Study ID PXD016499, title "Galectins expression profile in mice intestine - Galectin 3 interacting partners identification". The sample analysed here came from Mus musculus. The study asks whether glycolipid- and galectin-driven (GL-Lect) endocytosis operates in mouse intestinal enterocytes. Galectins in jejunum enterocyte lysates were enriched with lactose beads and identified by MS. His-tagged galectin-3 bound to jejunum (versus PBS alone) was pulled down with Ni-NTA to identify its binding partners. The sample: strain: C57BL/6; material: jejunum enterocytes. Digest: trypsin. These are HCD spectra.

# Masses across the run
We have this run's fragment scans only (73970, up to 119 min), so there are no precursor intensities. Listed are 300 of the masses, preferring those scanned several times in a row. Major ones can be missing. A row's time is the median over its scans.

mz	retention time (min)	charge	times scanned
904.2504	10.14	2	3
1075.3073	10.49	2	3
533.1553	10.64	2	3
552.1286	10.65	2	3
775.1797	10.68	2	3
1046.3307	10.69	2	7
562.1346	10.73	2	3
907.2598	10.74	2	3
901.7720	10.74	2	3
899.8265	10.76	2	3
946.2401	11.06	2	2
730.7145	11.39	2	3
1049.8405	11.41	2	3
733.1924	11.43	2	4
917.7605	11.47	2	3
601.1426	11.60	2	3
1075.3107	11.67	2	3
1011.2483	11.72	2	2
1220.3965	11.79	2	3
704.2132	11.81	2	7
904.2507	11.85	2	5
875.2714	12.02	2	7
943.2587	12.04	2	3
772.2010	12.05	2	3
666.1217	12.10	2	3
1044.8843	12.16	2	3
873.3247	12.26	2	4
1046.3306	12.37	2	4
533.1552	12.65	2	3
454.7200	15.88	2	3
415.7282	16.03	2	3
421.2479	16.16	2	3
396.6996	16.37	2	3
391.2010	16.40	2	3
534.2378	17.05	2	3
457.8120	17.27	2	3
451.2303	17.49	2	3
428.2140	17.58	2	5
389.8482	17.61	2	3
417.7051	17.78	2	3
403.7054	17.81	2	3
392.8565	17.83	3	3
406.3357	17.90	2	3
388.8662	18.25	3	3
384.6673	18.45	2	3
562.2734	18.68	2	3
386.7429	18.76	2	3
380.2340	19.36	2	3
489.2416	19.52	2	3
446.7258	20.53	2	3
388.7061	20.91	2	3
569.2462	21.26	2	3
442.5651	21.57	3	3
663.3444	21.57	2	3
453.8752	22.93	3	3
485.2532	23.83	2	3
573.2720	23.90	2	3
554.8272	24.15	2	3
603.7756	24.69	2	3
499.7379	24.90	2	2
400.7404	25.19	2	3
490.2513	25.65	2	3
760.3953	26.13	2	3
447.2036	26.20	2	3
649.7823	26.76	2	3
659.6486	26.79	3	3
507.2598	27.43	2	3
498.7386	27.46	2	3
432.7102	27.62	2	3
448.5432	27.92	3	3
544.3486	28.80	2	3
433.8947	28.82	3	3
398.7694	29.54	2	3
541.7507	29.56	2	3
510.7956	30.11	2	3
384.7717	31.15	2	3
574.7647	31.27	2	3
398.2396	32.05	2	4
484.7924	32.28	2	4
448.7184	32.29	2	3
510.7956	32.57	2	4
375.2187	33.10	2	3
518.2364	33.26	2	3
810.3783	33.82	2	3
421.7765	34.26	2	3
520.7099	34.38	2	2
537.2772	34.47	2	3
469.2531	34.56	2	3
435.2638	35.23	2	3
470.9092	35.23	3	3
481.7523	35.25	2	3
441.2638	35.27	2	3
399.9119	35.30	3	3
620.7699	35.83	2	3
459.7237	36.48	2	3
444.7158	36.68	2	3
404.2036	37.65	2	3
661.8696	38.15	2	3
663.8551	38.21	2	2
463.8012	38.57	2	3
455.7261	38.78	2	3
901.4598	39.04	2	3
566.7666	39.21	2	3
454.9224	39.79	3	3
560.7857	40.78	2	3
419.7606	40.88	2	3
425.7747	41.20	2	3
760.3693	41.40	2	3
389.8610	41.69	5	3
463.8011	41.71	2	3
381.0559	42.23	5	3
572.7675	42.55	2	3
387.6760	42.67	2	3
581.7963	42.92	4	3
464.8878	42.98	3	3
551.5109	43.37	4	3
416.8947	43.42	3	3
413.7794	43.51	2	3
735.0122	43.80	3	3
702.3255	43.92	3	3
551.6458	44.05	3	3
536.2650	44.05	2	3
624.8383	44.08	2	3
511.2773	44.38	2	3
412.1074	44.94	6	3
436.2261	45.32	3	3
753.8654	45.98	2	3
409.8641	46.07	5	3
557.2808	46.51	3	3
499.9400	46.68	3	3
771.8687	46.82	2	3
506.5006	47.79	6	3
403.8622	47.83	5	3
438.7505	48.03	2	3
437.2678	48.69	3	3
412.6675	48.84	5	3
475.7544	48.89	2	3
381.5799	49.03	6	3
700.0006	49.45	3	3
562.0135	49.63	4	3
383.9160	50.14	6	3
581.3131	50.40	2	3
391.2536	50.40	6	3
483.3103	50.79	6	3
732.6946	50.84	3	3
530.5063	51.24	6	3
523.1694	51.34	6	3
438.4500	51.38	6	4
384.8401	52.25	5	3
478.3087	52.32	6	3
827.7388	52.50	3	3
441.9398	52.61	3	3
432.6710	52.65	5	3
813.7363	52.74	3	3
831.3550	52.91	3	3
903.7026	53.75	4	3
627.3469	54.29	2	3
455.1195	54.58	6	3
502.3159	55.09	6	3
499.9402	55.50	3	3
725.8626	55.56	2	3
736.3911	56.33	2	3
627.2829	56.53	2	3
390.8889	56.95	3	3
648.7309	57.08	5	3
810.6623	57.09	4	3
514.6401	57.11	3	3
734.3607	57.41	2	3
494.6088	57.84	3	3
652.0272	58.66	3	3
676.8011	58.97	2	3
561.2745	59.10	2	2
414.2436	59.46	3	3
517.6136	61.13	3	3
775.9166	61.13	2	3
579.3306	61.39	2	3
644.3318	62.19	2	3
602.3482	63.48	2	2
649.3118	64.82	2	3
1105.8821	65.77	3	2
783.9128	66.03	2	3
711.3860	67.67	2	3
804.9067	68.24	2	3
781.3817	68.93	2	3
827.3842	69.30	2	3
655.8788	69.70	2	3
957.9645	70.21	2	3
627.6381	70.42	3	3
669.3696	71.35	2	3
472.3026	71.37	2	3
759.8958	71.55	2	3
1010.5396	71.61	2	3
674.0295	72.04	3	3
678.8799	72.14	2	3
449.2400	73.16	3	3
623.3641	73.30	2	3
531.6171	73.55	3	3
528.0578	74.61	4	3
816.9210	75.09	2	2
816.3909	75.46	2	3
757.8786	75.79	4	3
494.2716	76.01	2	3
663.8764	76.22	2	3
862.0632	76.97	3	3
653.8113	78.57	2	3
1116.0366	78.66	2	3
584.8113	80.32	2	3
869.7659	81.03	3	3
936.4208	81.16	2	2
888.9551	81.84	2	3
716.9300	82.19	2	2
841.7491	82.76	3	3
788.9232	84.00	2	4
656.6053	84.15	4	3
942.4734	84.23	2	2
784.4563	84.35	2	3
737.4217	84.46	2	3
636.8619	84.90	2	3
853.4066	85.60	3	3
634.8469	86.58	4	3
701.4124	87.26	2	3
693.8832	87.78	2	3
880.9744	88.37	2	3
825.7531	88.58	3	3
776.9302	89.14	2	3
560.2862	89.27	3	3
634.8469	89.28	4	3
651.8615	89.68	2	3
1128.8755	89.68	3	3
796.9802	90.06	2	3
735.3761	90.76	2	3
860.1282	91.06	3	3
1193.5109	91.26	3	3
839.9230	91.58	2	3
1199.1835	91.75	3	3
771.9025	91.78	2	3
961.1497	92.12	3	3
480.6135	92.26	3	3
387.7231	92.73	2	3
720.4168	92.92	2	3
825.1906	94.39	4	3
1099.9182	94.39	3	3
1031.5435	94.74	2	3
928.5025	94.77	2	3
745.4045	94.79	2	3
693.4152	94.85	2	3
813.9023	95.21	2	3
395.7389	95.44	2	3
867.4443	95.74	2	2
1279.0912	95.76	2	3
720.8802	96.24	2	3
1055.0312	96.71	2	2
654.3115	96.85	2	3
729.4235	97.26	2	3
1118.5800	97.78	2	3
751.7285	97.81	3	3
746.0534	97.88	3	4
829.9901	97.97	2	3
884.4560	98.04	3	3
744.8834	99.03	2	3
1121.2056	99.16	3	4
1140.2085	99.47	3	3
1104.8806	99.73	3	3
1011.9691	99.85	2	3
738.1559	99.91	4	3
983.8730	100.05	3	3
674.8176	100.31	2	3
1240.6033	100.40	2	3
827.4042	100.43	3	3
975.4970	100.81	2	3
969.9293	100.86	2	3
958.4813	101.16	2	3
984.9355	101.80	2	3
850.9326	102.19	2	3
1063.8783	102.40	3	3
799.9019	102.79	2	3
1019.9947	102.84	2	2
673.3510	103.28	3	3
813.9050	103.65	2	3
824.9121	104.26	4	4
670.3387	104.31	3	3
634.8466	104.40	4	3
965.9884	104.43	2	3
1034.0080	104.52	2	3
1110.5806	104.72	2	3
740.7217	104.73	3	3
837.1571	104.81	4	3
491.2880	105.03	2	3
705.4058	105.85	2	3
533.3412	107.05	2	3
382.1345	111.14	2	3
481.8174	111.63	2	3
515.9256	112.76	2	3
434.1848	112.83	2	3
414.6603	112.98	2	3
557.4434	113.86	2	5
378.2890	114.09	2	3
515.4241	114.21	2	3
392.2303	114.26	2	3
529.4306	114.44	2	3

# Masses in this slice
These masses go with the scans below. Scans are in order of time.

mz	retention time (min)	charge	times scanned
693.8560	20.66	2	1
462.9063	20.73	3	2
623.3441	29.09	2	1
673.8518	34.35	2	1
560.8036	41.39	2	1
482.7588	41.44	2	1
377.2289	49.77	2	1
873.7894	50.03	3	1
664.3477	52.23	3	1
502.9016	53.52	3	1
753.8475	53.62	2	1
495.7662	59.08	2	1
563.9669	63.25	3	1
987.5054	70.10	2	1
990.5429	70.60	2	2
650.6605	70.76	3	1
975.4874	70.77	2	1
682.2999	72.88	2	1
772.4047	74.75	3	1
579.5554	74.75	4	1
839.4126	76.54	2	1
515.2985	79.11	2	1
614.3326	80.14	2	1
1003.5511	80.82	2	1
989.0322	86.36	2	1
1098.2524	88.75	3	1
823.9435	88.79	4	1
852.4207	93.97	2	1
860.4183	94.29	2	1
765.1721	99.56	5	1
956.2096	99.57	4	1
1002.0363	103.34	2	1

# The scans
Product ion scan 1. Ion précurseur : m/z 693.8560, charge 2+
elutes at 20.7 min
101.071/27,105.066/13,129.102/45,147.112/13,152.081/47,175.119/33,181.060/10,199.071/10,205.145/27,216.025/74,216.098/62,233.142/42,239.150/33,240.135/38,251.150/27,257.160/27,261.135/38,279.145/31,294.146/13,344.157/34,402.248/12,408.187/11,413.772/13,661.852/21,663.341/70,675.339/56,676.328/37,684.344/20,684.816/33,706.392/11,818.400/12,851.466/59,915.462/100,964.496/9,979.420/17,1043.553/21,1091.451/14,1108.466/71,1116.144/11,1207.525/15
Labelled peaks: 147.11 (y1+ +K), 294.15 (y2+ +M(ox)), 818.40 (y7+), 915.46 (y8+ +P), 1043.55 (y9+ +K), 216.10 (b2+ +SQ), 344.16 (b3+ +Q), 129.10 (y1-H2O+), 851.47 (y8-CH4SO+), 199.07 (b2-NH3+), 661.85 (p-CH4SO++), 101.07 (imm Q)
Candidates, best first:
1) SQQKPPQGIEM(ox)K [99%]

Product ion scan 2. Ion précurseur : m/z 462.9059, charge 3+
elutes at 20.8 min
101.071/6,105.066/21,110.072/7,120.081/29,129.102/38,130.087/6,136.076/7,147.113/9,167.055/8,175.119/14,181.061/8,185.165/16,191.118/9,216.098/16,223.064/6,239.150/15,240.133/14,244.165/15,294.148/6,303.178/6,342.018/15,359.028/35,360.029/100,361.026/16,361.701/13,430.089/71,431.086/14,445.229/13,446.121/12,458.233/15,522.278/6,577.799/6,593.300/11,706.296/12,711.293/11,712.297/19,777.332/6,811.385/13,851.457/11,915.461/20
The same neutral mass as scan 1, at another charge and at about the same time. The peaks in common include that scan's b2+, y1+, y2+ and y8+.
Labelled peaks: 147.11 (y1+ +K), 294.15 (y2+ +M(ox)), 593.30 (y5+ +GIE), 915.46 (y8+ +PPQ), 458.23 (y8++), 522.28 (y9++ +K), 216.10 (b2+ +SQ), 129.10 (y1-H2O+), 130.09 (y1-NH3+), 851.46 (y8-CH4SO+), 577.80 (y10-NH3++), 101.07 (imm Q)
Candidates, best first:
1) SQQKPPQGIEM(ox)K [90%]

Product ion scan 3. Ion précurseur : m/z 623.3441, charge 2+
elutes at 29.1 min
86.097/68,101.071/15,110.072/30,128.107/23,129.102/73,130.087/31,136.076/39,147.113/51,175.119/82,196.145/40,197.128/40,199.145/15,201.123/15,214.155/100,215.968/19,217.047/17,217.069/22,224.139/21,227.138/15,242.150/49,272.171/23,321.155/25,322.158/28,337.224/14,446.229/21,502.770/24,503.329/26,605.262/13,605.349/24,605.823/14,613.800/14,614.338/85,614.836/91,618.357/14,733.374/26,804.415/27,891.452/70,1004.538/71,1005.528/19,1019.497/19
Labelled peaks: 175.12 (y1+ +R), 503.33 (y4+ +KTV), 618.36 (y5+ +D), 733.37 (y6+ +D), 804.42 (y7+ +A), 891.45 (y8+ +S), 446.23 (y8++), 1004.54 (y9+ +L), 502.77 (y9++), 242.15 (b2+ +QI), 224.14 (b2-H2O+), 337.22 (b3-H2O+), 101.07 (a1+), 214.16 (a2+), 614.34 (p-H2O++), 614.84 (p-NH3++), 201.12 (int LS), 86.10 (imm L/I)
Candidates, best first:
1) QILSADDKTVR [99%]

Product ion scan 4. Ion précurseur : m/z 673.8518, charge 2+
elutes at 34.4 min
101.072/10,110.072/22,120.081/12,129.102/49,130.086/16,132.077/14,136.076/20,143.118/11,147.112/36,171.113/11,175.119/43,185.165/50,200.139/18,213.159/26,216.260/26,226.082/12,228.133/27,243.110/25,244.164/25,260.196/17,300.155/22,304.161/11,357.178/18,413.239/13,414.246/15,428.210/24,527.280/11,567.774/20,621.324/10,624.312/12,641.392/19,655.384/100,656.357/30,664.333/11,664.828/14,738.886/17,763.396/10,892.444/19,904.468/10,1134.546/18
Labelled peaks: 147.11 (y1+ +K), 260.20 (y2+ +I), 763.40 (y6+), 892.44 (y7+ +E), 1134.55 (y9+ +NQ), 567.77 (y9++), 624.31 (y10++ +L), 213.16 (b2+ +VL), 129.10 (y1-H2O+), 130.09 (y1-NH3+), 185.17 (a2+), 101.07 (imm Q)
Candidates, best first:
1) VLNQEEMDKIK [99%]

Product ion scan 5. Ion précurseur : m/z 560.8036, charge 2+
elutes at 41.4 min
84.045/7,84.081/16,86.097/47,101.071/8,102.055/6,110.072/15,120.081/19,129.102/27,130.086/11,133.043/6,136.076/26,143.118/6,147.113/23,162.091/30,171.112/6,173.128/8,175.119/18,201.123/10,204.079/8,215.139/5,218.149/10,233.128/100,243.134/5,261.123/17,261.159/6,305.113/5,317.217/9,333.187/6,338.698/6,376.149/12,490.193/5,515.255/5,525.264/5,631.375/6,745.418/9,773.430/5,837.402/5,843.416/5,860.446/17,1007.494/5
Labelled peaks: 147.11 (y1+ +K), 261.16 (y2+ +N), 773.43 (b7+), 860.45 (b8+ +S), 129.10 (y1-H2O+), 130.09 (y1-NH3+), 843.42 (b8-NH3+), 171.11 (a2+), 84.08 (imm K-NH3), 86.10 (imm L/I), 120.08 (imm F)
Candidates, best first:
1) (ac)-GVKFIDASNK [30%]
2) TYPQSPKTAK [25%]
More than one peptide fits the precursor and some of the fragments.

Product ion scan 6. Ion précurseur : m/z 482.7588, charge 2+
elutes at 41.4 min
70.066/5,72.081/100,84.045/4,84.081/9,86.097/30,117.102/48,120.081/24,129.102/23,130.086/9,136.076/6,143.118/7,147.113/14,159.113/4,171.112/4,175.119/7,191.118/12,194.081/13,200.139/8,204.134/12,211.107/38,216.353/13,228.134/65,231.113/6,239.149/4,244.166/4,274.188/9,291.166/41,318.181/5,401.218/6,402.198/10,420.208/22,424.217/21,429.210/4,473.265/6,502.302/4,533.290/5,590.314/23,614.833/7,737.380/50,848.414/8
Labelled peaks: 147.11 (y1+ +K), 204.13 (y2+ +G), 291.17 (y3+ +S), 420.21 (y4+ +E), 533.29 (y5+ +I), 590.31 (y6+ +G), 737.38 (y7+ +F), 228.13 (b2+ +VQ), 129.10 (y1-H2O+), 130.09 (y1-NH3+), 402.20 (y4-H2O+), 848.41 (y8-NH3+), 424.22 (y8-H2O++), 211.11 (b2-NH3+), 200.14 (a2+), 143.12 (int GI-CO), 171.11 (int GI), 318.18 (int FGI), 72.08 (imm V), 84.05 (imm E-H2O), 84.08 (imm K-NH3), 86.10 (imm L/I), 120.08 (imm F)
Candidates, best first:
1) VQFGIESGK [99%]

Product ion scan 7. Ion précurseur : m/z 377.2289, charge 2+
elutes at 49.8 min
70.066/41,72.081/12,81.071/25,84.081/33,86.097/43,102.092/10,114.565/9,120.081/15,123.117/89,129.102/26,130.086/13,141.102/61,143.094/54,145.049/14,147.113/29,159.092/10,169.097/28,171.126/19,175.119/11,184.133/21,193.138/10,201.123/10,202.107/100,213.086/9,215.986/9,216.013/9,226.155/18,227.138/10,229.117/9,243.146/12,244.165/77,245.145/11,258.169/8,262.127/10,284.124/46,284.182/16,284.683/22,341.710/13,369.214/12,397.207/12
Labelled peaks: 147.11 (y1+ +K), 244.17 (y2+ +P), 284.12 (b3+ +(pyro)-QAT), 397.21 (b4+ +I), 129.10 (y1-H2O+), 130.09 (y1-NH3+), 226.16 (y2-H2O+), 227.14 (y2-NH3+), 369.21 (a4+), 70.07 (imm P), 84.08 (imm K-NH3), 86.10 (imm L/I)
Candidates, best first:
1) (pyro)-QATILPK [60%]

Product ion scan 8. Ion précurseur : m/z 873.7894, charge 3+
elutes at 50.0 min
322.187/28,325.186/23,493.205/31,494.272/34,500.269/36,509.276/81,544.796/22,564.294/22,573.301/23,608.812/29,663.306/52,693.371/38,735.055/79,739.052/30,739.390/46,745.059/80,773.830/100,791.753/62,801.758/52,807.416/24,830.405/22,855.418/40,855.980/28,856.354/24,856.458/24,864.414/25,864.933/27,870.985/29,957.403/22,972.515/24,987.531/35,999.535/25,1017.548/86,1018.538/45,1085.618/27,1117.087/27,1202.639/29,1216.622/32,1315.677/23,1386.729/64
Labelled peaks: nothing assigned
Candidates, best first: no reliable match

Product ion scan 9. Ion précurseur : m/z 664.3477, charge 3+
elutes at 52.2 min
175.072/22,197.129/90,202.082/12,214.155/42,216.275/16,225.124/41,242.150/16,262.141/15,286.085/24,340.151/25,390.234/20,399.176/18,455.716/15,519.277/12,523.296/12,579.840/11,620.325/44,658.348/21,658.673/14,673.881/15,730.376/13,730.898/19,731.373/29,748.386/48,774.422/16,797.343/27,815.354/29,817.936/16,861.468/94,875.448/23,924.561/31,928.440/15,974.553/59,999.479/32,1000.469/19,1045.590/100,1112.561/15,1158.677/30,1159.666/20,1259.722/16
Labelled peaks: 262.14 (y2+ +DK), 390.23 (y3+ +K), 519.28 (y4+ +E), 620.33 (y5+ +T), 748.39 (y6+ +Q), 861.47 (y7+ +L), 974.55 (y8+ +I), 1045.59 (y9+ +A), 523.30 (y9++), 1158.68 (y10+ +I), 579.84 (y10++), 1259.72 (y11+ +T), 673.88 (y12++ +S), 730.90 (y13++ +N), 774.42 (y14++ +S), 817.94 (y15++ +S), 875.45 (y16++ +D), 242.15 (b2+ +QL), 730.38 (y6-H2O+), 225.12 (b2-NH3+), 340.15 (b3-NH3+), 815.35 (b8-H2O+), 928.44 (b9-H2O+), 999.48 (b10-H2O+), 1000.47 (b10-NH3+), 1112.56 (b11-H2O+), 214.16 (a2+), 658.35 (p-H2O+++), 658.67 (p-NH3+++), 175.07 (int SS), 202.08 (int SN)
Candidates, best first:
1) QLDSSNSTIAILQTEKDK [99%]

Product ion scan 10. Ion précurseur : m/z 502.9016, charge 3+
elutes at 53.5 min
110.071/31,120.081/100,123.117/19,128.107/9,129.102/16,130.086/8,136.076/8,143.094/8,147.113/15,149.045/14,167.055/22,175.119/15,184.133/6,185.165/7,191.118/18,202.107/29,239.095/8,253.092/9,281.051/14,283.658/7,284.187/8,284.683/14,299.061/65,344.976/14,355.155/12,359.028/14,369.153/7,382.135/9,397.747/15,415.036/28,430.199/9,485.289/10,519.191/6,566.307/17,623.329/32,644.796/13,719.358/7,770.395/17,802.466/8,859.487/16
Labelled peaks: 175.12 (y1+ +R), 566.31 (y4+ +PFF), 283.66 (y4++), 623.33 (y5+ +G), 770.40 (y6+ +F), 644.80 (y10++), 430.20 (y10+++), 369.15 (b6++), 191.12 (a2+), 382.14 (int HDE), 519.19 (int HDEH), 110.07 (imm H), 120.08 (imm F)
Candidates, best first:
1) AFHDEHFGPFFR [90%]

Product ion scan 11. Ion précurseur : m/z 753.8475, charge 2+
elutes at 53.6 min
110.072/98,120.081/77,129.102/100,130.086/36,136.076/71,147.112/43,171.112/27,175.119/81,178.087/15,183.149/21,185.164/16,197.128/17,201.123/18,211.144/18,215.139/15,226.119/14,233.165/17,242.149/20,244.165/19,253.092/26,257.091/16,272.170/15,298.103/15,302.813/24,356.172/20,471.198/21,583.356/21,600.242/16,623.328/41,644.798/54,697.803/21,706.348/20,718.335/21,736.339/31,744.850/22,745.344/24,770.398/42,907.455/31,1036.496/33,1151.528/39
The same neutral mass as scan 10, at another charge and at about the same time. The peaks in common include that scan's y1+, y5+, y6+ and y10++.
Labelled peaks: 175.12 (y1+ +R), 623.33 (y5+), 770.40 (y6+ +F), 907.46 (y7+ +H), 1036.50 (y8+ +E), 1151.53 (y9+ +D), 644.80 (y10++ +H), 718.34 (y11++ +F), 356.17 (b3+ +AFH), 471.20 (b4+ +D), 600.24 (b5+ +E), 744.85 (p-H2O++), 745.34 (p-NH3++), 253.09 (int HD), 110.07 (imm H), 120.08 (imm F)
Candidates, best first:
1) AFHDEHFGPFFR [99%]

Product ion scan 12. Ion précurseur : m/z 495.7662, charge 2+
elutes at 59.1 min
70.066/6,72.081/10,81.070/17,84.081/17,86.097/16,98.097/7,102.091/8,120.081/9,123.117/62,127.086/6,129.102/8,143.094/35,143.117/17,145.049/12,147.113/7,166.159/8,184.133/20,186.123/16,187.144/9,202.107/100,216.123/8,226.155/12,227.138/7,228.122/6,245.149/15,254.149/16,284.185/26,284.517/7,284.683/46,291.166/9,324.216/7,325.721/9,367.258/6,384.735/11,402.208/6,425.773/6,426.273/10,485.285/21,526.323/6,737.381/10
Labelled peaks: 147.11 (y1+ +K), 291.17 (y3+ +SG), 737.38 (y7+), 254.15 (b2+ +(+26)-VQ), 129.10 (y1-H2O+), 186.12 (y2-H2O+), 98.10 (a1+), 226.16 (a2+), 72.08 (imm V), 84.08 (imm K-NH3), 86.10 (imm L/I), 120.08 (imm F)
Candidates, best first:
1) (+26)-VQFGIESGK [35%]

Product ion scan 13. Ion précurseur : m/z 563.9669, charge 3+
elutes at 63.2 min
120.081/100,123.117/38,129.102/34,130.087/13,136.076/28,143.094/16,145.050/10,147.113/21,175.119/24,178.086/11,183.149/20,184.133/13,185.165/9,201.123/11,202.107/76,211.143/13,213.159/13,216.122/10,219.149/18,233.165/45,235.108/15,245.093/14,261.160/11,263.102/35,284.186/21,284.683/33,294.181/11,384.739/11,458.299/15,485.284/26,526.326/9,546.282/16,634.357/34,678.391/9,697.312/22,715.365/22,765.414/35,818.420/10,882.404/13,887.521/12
Labelled peaks: 147.11 (y1+ +K), 294.18 (y2+ +F), 634.36 (y5+ +PDK), 715.37 (y12++), 261.16 (b2+ +LF), 129.10 (y1-H2O+), 130.09 (y1-NH3+), 233.17 (a2+), 697.31 (int PLNQED), 120.08 (imm F)
Candidates, best first:
1) LFPLNQEDVPDKFK [90%]

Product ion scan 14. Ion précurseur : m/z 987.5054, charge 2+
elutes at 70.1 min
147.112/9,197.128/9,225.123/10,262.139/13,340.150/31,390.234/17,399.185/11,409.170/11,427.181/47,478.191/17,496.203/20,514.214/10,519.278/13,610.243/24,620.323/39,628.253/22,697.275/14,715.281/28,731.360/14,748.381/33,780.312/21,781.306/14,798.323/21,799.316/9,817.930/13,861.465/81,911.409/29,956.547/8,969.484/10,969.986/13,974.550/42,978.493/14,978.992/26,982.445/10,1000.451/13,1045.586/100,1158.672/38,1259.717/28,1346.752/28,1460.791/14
Against scan 9, this peptide measures about 17.03 Da lighter. Recurring here: that scan's y5+, y6+, y7+, y8+, y9+, y10+, y11+ and y15++. Moved by the same mass: that scan's b2+ to 225.12.
Labelled peaks: 147.11 (y1+ +K), 262.14 (y2+ +D), 390.23 (y3+ +K), 519.28 (y4+ +E), 620.32 (y5+ +T), 748.38 (y6+ +Q), 861.47 (y7+ +L), 974.55 (y8+ +I), 1045.59 (y9+ +A), 1158.67 (y10+ +I), 1259.72 (y11+ +T), 1346.75 (y12+ +S), 1460.79 (y13+ +N), 817.93 (y15++ +SS), 225.12 (b2+ +(pyro)-QL), 340.15 (b3+ +D), 427.18 (b4+ +S), 514.21 (b5+ +S), 628.25 (b6+ +N), 715.28 (b7+ +S), 1000.45 (b10+ +TIA), 731.36 (y6-NH3+), 956.55 (y8-H2O+), 409.17 (b4-H2O+), 496.20 (b5-H2O+), 610.24 (b6-H2O+), 697.28 (b7-H2O+), 798.32 (b8-H2O+), 911.41 (b9-H2O+), 982.45 (b10-H2O+), 197.13 (a2+), 399.19 (a4+), 978.49 (p-H2O++), 978.99 (p-NH3++)
Candidates, best first:
1) (pyro)-QLDSSNSTIAILQTEKDK [99%]

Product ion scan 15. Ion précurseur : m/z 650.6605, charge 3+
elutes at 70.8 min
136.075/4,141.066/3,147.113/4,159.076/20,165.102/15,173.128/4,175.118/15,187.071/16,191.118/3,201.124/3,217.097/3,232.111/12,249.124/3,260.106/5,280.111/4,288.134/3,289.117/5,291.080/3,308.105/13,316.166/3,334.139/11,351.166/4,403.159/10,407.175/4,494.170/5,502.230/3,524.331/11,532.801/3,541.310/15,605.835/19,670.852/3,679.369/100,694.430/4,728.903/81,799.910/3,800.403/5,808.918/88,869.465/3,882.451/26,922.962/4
Labelled peaks: 175.12 (y1+ +R), 541.31 (y9++), 605.84 (y10++ +E), 679.37 (y11++ +F), 728.90 (y12++ +V), 808.92 (y13++ +C(cam)), 882.45 (y14++ +F), 187.07 (b2+ +DA), 334.14 (b3+ +F), 494.17 (b4+ +C(cam)), 524.33 (y4-NH3+), 694.43 (y6-NH3+), 532.80 (y9-NH3++), 670.85 (y11-NH3++), 799.91 (y13-H2O++), 800.40 (y13-NH3++), 159.08 (a2+), 232.11 (int C(cam)V-CO), 260.11 (int C(cam)V), 280.11 (int FC(cam)-CO), 308.11 (int FC(cam)), 407.18 (int FC(cam)V)
Candidates, best first:
1) DAFC(cam)VFEQNQGLPLRR [90%]

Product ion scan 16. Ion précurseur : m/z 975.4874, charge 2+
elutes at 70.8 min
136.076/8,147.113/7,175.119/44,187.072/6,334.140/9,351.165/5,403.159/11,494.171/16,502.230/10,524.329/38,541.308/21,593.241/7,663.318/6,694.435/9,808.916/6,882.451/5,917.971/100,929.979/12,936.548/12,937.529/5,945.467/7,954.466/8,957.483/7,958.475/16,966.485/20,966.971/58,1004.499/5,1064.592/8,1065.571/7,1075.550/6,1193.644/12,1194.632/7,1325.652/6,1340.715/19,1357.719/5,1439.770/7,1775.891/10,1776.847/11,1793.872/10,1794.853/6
Same neutral mass as scan 15, at another charge and at about the same time. The peaks in common include that scan's b2+, b3+, b4+, y1+, y9++, y13++ and y14++.
Labelled peaks: 175.12 (y1+ +R), 541.31 (y9++), 1357.72 (y11+ +FE), 808.92 (y13++ +C(cam)V), 882.45 (y14++ +F), 917.97 (y15++ +A), 187.07 (b2+ +DA), 334.14 (b3+ +F), 494.17 (b4+ +C(cam)), 593.24 (b5+ +V), 524.33 (y4-NH3+), 694.44 (y6-NH3+), 936.55 (y8-NH3+), 1064.59 (y9-NH3+), 1193.64 (y10-NH3+), 1340.72 (y11-NH3+), 1439.77 (y12-NH3+), 966.49 (p-H2O++), 966.97 (p-NH3++)
Candidates, best first:
1) DAFC(cam)VFEQNQGLPLRR [90%]

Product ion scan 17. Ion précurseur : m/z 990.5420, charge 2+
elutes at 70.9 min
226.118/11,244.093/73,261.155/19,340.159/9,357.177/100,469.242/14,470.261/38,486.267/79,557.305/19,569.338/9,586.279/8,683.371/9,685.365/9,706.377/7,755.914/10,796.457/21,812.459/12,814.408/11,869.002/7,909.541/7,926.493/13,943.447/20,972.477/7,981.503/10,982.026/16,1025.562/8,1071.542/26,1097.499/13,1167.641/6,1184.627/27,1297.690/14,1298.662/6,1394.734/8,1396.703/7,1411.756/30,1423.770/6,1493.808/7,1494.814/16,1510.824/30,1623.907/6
Labelled peaks: 261.16 (y2+ +NK), 486.27 (y4+ +PQ), 557.31 (y5+ +A), 685.37 (y6+ +Q), 814.41 (y7+ +E), 943.45 (y8+ +E), 1071.54 (y9+ +K), 1184.63 (y10+ +L), 1411.76 (y12+ +NL), 706.38 (y12++), 1510.82 (y13+ +V), 755.91 (y13++), 1623.91 (y14+ +I), 812.46 (y14++), 869.00 (y15++ +L), 244.09 (b2+ +DQ), 357.18 (b3+ +L), 470.26 (b4+ +I), 683.37 (b6+ +VN), 796.46 (b7+ +L), 909.54 (b8+ +L), 1423.77 (b12+), 1494.81 (b13+ +A), 469.24 (y4-NH3+), 1394.73 (y12-NH3+), 1493.81 (y13-NH3+), 982.03 (p-NH3++), 226.12 (int PQ), 340.16 (int PQN)
Candidates, best first:
1) DQLIVNLLKEEQAPQNK [99%]

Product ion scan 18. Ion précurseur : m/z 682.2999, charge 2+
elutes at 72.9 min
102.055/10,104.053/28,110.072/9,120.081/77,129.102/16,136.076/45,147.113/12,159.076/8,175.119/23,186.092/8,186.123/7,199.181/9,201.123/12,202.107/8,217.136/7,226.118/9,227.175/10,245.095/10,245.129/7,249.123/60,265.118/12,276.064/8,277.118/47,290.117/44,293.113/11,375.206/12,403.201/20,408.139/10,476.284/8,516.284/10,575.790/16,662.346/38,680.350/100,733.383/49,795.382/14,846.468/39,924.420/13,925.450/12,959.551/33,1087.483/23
Labelled peaks: 175.12 (y1+ +R), 680.35 (y5+), 795.38 (y6+ +D), 924.42 (y7+ +E), 1087.48 (y8+ +Y), 277.12 (b2+ +FE), 249.12 (a2+), 245.13 (int PF), 265.12 (int EY-CO), 293.11 (int EY), 408.14 (int YED), 102.06 (imm E), 120.08 (imm F), 136.08 (imm Y)
Candidates, best first:
1) FEYEDPFFNR [99%]

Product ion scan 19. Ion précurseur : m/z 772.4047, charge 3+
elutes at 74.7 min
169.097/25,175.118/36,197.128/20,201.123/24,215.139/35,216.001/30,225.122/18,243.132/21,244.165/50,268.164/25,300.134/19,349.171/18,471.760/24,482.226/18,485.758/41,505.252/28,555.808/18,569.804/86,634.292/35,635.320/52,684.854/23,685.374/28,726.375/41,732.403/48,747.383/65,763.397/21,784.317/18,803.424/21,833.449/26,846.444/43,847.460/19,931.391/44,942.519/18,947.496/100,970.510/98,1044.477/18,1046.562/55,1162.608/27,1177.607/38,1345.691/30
Labelled peaks: 175.12 (y1+ +R), 505.25 (y5+), 634.29 (y6+ +E), 747.38 (y7+ +L), 846.44 (y8+ +V), 947.50 (y9+ +T), 1046.56 (y10+ +V), 1177.61 (y11+ +M), 1345.69 (y13+ +PA), 201.12 (b2+ +VT), 732.40 (b6+), 833.45 (b7+ +T), 970.51 (b8+ +H), 485.76 (b8++), 569.80 (b10++ +PA), 635.32 (b11++ +M), 684.85 (b12++ +V), 726.38 (b13-H2O++), 169.10 (int PA), 215.14 (int LE-CO), 225.12 (int LE-H2O), 243.13 (int LE)
Candidates, best first:
1) VTFRLDTHPAMVTVLEMGAAR [99%]

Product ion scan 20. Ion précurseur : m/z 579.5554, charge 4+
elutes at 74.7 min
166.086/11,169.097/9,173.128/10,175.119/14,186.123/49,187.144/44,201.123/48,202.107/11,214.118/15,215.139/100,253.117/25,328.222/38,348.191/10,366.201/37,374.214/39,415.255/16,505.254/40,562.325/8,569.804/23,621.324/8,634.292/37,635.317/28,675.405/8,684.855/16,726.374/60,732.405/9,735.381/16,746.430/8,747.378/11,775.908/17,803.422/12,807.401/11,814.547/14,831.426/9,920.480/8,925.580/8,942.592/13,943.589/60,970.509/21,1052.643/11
Same neutral mass as scan 19, at another charge and at about the same time. Recurring here: that scan's b8+, b10++, b11++, b12++, y1+, y5+, y6+ and y7+.
Labelled peaks: 175.12 (y1+ +R), 374.21 (y4+ +GAA), 505.25 (y5+ +M), 634.29 (y6+ +E), 747.38 (y7+ +L), 201.12 (b2+ +VT), 348.19 (b3+ +F), 732.41 (b6+ +RLD), 970.51 (b8+ +TH), 569.80 (b10++ +PA), 635.32 (b11++ +M), 684.86 (b12++ +V), 735.38 (b13++ +T), 726.37 (b13-H2O++), 775.91 (b14-H2O++), 173.13 (a2+), 169.10 (int PA)
Candidates, best first:
1) VTFRLDTHPAMVTVLEMGAAR [99%]

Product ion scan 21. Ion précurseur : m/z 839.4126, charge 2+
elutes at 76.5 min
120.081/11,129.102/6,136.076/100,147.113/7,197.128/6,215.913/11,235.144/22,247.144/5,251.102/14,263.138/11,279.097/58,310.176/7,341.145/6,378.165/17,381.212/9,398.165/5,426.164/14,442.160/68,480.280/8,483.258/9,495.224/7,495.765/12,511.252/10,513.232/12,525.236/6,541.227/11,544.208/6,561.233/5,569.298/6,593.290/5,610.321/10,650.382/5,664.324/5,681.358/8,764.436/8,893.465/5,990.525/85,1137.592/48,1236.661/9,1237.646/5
Labelled peaks: 147.11 (y1+ +K), 310.18 (y2+ +Y), 381.21 (y3+ +A), 480.28 (y4+ +V), 650.38 (y6+ +GL), 764.44 (y7+ +N), 893.47 (y8+ +E), 990.53 (y9+ +P), 495.77 (y9++), 1137.59 (y10+ +F), 569.30 (y10++), 1236.66 (y11+ +V), 279.10 (b2+ +YD), 442.16 (b3+ +Y), 541.23 (b4+ +V), 129.10 (y1-H2O+), 610.32 (y11-NH3++), 251.10 (a2+), 513.23 (a4+), 235.14 (int YV-CO), 247.14 (int VF), 263.14 (int YV), 341.15 (int PEN), 378.17 (int DYV), 398.17 (int PENG), 511.25 (int PENGL), 525.24 (int DYVF), 120.08 (imm F), 136.08 (imm Y)
Candidates, best first:
1) YDYVFPENGLVAYK [99%]

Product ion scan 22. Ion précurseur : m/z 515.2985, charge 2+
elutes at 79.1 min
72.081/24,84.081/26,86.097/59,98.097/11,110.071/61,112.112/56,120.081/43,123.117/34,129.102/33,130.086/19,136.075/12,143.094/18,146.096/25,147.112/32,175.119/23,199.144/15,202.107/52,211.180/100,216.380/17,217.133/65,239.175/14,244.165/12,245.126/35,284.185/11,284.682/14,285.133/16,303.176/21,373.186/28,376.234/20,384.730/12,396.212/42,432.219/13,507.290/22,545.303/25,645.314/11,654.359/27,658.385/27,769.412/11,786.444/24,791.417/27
Labelled peaks: 147.11 (y1+ +K), 507.29 (y4+ +FNV), 654.36 (y5+ +F), 791.42 (y6+ +H), 396.21 (y6++), 239.18 (b2+ +(+26)-VL), 376.23 (b3+ +H), 129.10 (y1-H2O+), 130.09 (y1-NH3+), 98.10 (a1+), 211.18 (a2+), 285.13 (int HF), 72.08 (imm V), 84.08 (imm K-NH3), 86.10 (imm L/I), 110.07 (imm H), 120.08 (imm F)
Candidates, best first:
1) (+26)-VLHFFNVK [75%]

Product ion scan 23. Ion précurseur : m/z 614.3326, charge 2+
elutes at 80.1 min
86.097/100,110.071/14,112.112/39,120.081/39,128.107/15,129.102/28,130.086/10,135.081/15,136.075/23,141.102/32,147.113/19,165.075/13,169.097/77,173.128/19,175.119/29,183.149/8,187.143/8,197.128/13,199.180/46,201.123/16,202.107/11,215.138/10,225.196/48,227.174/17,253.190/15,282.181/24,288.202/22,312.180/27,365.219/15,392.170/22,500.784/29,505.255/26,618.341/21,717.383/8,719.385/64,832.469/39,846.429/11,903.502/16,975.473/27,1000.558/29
Labelled peaks: 175.12 (y1+ +R), 288.20 (y2+ +I), 717.38 (y6+), 846.43 (y7+ +E), 975.47 (y8+ +E), 253.19 (b2+ +(+26)-IL), 112.11 (a1+), 225.20 (a2+), 86.10 (imm L/I)
Candidates, best first:
1) (+26)-ILEENSDLIR [70%]

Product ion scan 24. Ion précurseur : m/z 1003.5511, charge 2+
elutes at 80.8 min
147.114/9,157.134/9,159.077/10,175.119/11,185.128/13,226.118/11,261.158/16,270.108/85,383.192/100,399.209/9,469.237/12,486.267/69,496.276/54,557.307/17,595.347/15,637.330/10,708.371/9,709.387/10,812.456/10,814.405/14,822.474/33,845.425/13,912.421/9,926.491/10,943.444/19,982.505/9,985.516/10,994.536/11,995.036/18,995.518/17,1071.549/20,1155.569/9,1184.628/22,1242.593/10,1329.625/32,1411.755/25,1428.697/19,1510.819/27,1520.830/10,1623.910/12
Against scan 17, this peptide measures about 26.02 Da heavier. The peaks in common include that scan's y7+, y8+, y9+, y10+, y12+, y13+, y14+ and y14++. Moved by the same mass: that scan's b2+ to 270.11, b3+ to 383.19, b4+ to 496.28, b6+ to 709.39, b7+ to 822.47.
Labelled peaks: 147.11 (y1+ +K), 261.16 (y2+ +N), 486.27 (y4+ +PQ), 557.31 (y5+ +A), 814.41 (y7+ +EQ), 943.44 (y8+ +E), 1071.55 (y9+ +K), 1184.63 (y10+ +L), 1411.76 (y12+ +NL), 1510.82 (y13+ +V), 1623.91 (y14+ +I), 812.46 (y14++), 270.11 (b2+ +(+26)-DQ), 383.19 (b3+ +L), 496.28 (b4+ +I), 595.35 (b5+ +V), 709.39 (b6+ +N), 822.47 (b7+ +L), 1520.83 (b13+), 469.24 (y4-NH3+), 994.54 (p-H2O++), 995.04 (p-NH3++), 226.12 (int PQ)
Candidates, best first:
1) (+26)-DQLIVNLLKEEQAPQNK [90%]

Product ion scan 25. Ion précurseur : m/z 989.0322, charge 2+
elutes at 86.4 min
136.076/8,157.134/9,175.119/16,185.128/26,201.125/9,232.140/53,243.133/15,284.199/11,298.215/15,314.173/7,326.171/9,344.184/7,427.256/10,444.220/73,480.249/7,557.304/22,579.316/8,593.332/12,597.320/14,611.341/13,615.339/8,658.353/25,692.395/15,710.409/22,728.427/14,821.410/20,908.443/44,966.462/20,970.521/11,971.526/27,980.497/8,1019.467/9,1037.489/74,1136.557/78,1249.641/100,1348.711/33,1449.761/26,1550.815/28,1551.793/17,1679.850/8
Labelled peaks: 175.12 (y1+ +R), 232.14 (y2+ +G), 444.22 (y4+ +PD), 557.30 (y5+ +L), 658.35 (y6+ +T), 821.41 (y7+ +Y), 908.44 (y8+ +S), 1037.49 (y9+ +E), 1136.56 (y10+ +V), 1249.64 (y11+ +L), 1348.71 (y12+ +V), 1449.76 (y13+ +T), 1550.82 (y14+ +T), 1679.85 (y15+ +E), 185.13 (b2+ +LA), 298.22 (b3+ +L), 427.26 (b4+ +E), 611.34 (b6-H2O+), 710.41 (b7-H2O+), 157.13 (a2+), 201.13 (int TV), 243.13 (int LE), 314.17 (int ALE), 326.17 (int LPD), 344.18 (int LET), 136.08 (imm Y)
Candidates, best first:
1) LALETTVLVESYTLPDGR [99%]

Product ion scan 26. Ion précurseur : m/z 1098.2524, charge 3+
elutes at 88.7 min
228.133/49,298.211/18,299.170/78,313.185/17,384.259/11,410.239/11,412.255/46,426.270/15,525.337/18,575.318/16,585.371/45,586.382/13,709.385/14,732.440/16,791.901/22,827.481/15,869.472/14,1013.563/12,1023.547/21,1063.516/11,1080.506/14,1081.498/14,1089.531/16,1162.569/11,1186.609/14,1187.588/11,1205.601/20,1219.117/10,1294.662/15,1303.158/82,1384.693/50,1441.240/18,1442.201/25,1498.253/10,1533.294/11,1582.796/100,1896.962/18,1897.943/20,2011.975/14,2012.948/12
Labelled peaks: 585.37 (y5+), 732.44 (y6+ +F), 1013.56 (y9+ +GSH), 1582.80 (y14+), 791.90 (y14++), 1896.96 (y17+ +TNV), 2011.98 (y18+ +D), 1162.57 (y21++ +QAL), 1219.12 (y22++ +L), 1303.16 (y24++ +PA), 1384.69 (y25++ +Y), 1441.24 (y26++ +I), 1533.29 (y28++ +AL), 228.13 (b2+ +VQ), 299.17 (b3+ +A), 412.26 (b4+ +L), 525.34 (b5+ +I), 1089.53 (y20-H2O++), 1294.66 (y24-NH3++), 384.26 (a4+), 298.21 (int ALI), 313.19 (int QAL), 410.24 (int PALQ), 426.27 (int QALI)
Candidates, best first:
1) VQALIYPALQALDTNVPSQQEGSHFPVLTR [90%]

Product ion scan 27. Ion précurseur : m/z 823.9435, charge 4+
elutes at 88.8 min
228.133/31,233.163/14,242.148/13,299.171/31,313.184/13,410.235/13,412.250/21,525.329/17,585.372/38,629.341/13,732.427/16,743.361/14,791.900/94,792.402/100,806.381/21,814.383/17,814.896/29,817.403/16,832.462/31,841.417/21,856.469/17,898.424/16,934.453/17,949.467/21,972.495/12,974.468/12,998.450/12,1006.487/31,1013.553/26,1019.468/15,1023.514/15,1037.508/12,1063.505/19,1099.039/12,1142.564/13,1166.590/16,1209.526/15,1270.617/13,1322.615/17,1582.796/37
The same neutral mass as scan 26, in a different charge state and at about the same time. Recurring here: scan 26's b2+, b3+, b4+, y5+, y6+, y9+, y14+ and y14++.
Labelled peaks: 585.37 (y5+), 732.43 (y6+ +F), 1013.55 (y9+ +GSH), 1582.80 (y14+), 791.90 (y14++), 1006.49 (y18++), 228.13 (b2+ +VQ), 299.17 (b3+ +A), 412.25 (b4+ +L), 313.18 (int QAL), 792.40 (y14++ isotope)
Candidates, best first:
1) VQALIYPALQALDTNVPSQQEGSHFPVLTR [90%]

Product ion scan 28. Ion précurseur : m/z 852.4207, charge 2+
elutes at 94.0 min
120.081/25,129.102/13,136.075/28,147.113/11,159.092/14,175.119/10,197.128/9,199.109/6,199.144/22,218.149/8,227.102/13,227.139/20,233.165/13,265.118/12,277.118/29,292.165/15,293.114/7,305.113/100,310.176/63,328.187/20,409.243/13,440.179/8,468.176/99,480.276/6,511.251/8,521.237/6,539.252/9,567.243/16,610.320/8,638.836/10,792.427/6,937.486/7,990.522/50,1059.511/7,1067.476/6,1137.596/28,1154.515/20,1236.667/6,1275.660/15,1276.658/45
Against scan 21, the neutral mass is about 26.02 Da heavier. Recurring here: that scan's y1+, y2+, y4+, y9+, y10+ and y11+. Shifted by that mass: that scan's b2+ to 305.11, b3+ to 468.18, b4+ to 567.24.
Labelled peaks: 147.11 (y1+ +K), 310.18 (y2+ +Y), 480.28 (y4+ +VA), 990.52 (y9+), 1137.60 (y10+ +F), 1236.67 (y11+ +V), 305.11 (b2+ +(+26)-YD), 468.18 (b3+ +Y), 567.24 (b4+ +V), 129.10 (y1-H2O+), 292.17 (y2-H2O+), 610.32 (y11-NH3++), 277.12 (a2+), 440.18 (a3+), 539.25 (a4+), 199.11 (int PE-CO), 227.10 (int PE), 511.25 (int PENGL), 120.08 (imm F), 136.08 (imm Y)
Candidates, best first:
1) (+26)-YDYVFPENGLVAYK [85%]

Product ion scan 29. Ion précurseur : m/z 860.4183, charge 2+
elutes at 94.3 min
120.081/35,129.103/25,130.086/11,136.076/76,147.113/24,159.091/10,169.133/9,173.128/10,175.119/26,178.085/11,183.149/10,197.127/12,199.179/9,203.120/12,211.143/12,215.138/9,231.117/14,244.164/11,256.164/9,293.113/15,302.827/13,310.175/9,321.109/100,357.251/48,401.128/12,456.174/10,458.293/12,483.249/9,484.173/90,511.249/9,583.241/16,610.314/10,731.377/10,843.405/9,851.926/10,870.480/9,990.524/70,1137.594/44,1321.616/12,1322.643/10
Labelled peaks: 147.11 (y1+ +K), 310.18 (y2+ +Y), 990.52 (y9+), 1137.59 (y10+ +F), 321.11 (b2+ +(ac)-YD), 484.17 (b3+ +Y), 583.24 (b4+ +V), 129.10 (y1-H2O+), 130.09 (y1-NH3+), 1321.62 (b11-H2O+), 178.09 (a1+), 293.11 (a2+), 456.17 (a3+), 511.25 (int PENGL), 120.08 (imm F), 136.08 (imm Y)
Candidates, best first:
1) (ac)-YDYVFPENGLVAYK [40%]

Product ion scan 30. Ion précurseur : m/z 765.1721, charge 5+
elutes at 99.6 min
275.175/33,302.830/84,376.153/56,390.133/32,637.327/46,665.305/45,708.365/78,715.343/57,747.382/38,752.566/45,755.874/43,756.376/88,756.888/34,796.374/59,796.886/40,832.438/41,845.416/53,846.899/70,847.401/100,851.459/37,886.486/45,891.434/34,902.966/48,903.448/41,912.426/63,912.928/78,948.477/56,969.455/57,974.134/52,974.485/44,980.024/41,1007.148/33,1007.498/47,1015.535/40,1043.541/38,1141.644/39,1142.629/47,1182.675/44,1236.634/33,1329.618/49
Labelled peaks: 275.18 (y2+ +QK), 637.33 (y6+), 708.37 (y7+ +A), 845.42 (y8+ +H), 1329.62 (y12+), 665.31 (y12++), 796.37 (y14++ +YV), 846.90 (y15++ +T), 912.43 (y16++ +M), 376.15 (b3+ +M(ox)LD), 847.40 (y15++ isotope), 912.93 (y16++ isotope)
Candidates, best first:
1) M(ox)LDAEDIVNTARPDEKAIMTYVSSFYHAFSGAQK [85%]

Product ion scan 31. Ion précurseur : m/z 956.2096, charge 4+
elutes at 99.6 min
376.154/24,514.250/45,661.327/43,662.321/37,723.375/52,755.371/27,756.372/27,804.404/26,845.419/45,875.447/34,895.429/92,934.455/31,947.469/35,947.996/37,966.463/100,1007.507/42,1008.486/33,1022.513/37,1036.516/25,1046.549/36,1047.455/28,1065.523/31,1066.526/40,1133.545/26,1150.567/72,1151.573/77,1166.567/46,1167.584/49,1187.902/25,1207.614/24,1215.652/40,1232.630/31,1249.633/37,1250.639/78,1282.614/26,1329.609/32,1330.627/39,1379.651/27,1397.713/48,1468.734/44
Labelled peaks: 845.42 (y8+), 1008.49 (y9+ +Y), 1329.61 (y12+ +SSF), 1187.90 (y32+++), 376.15 (b3+ +M(ox)LD), 1065.52 (b19++), 934.46 (b17-H2O++)
Candidates, best first:
1) M(ox)LDAEDIVNTARPDEKAIMTYVSSFYHAFSGAQK [45%]
2) MLDAEDIVNTARPDEKAIM(ox)TYVSSFYHAFSGAQK [15%]
Same sequence; the site is what is uncertain.

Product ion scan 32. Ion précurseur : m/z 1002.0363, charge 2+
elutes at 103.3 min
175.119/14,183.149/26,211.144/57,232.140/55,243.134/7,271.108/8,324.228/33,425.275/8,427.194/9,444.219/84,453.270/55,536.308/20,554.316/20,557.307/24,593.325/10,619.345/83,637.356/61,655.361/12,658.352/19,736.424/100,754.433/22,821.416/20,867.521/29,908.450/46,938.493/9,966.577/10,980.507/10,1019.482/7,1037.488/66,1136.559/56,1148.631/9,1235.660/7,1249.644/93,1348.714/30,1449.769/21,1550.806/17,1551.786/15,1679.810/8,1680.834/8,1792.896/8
Against scan 25, this peptide measures about 26.01 Da heavier. Shared peaks include that scan's y7+, y8+, y9+, y10+, y11+, y12+, y13+ and y14+. Shifted by that mass: scan 25's b3+ to 324.23, b4+ to 453.27.
Labelled peaks: 175.12 (y1+ +R), 232.14 (y2+ +G), 444.22 (y4+ +PD), 557.31 (y5+ +L), 658.35 (y6+ +T), 821.42 (y7+ +Y), 908.45 (y8+ +S), 1037.49 (y9+ +E), 1136.56 (y10+ +V), 1249.64 (y11+ +L), 1348.71 (y12+ +V), 1449.77 (y13+ +T), 1550.81 (y14+ +T), 211.14 (b2+ +(+26)-LA), 324.23 (b3+ +L), 453.27 (b4+ +E), 554.32 (b5+ +T), 655.36 (b6+ +T), 754.43 (b7+ +V), 867.52 (b8+ +L), 427.19 (y4-NH3+), 1019.48 (y9-H2O+), 536.31 (b5-H2O+), 637.36 (b6-H2O+), 736.42 (b7-H2O+), 183.15 (a2+), 425.28 (a4+), 243.13 (int LE)
Candidates, best first:
1) (+26)-LALETTVLVESYTLPDGR [85%]

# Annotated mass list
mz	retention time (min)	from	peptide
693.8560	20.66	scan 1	SQQKPPQGIEM(ox)K
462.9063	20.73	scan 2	SQQKPPQGIEM(ox)K
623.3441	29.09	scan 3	QILSADDKTVR
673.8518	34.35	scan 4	VLNQEEMDKIK
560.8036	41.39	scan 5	(ac)-GVKFIDASNK (only a guess)
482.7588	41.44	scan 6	VQFGIESGK
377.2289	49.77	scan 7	(pyro)-QATILPK (uncertain)
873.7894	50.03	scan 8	not assigned
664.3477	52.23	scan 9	QLDSSNSTIAILQTEKDK
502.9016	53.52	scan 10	AFHDEHFGPFFR
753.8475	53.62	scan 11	AFHDEHFGPFFR
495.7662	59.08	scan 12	(+26)-VQFGIESGK (only a guess)
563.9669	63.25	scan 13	LFPLNQEDVPDKFK
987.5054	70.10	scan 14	(pyro)-QLDSSNSTIAILQTEKDK
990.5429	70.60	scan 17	DQLIVNLLKEEQAPQNK
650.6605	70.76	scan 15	DAFC(cam)VFEQNQGLPLRR
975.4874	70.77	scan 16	DAFC(cam)VFEQNQGLPLRR
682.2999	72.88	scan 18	FEYEDPFFNR
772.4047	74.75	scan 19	VTFRLDTHPAMVTVLEMGAAR
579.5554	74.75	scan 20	VTFRLDTHPAMVTVLEMGAAR
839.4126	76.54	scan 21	YDYVFPENGLVAYK
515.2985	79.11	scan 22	(+26)-VLHFFNVK (uncertain)
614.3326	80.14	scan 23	(+26)-ILEENSDLIR (uncertain)
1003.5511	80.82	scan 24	(+26)-DQLIVNLLKEEQAPQNK
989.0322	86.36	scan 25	LALETTVLVESYTLPDGR
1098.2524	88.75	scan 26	VQALIYPALQALDTNVPSQQEGSHFPVLTR
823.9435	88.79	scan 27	VQALIYPALQALDTNVPSQQEGSHFPVLTR
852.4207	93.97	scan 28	(+26)-YDYVFPENGLVAYK
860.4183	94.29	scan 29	(ac)-YDYVFPENGLVAYK (only a guess)
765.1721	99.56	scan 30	M(ox)LDAEDIVNTARPDEKAIMTYVSSFYHAFSGAQK
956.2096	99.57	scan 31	M(ox)LDAEDIVNTARPDEKAIMTYVSSFYHAFSGAQK (only a guess)
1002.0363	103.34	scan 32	(+26)-LALETTVLVESYTLPDGR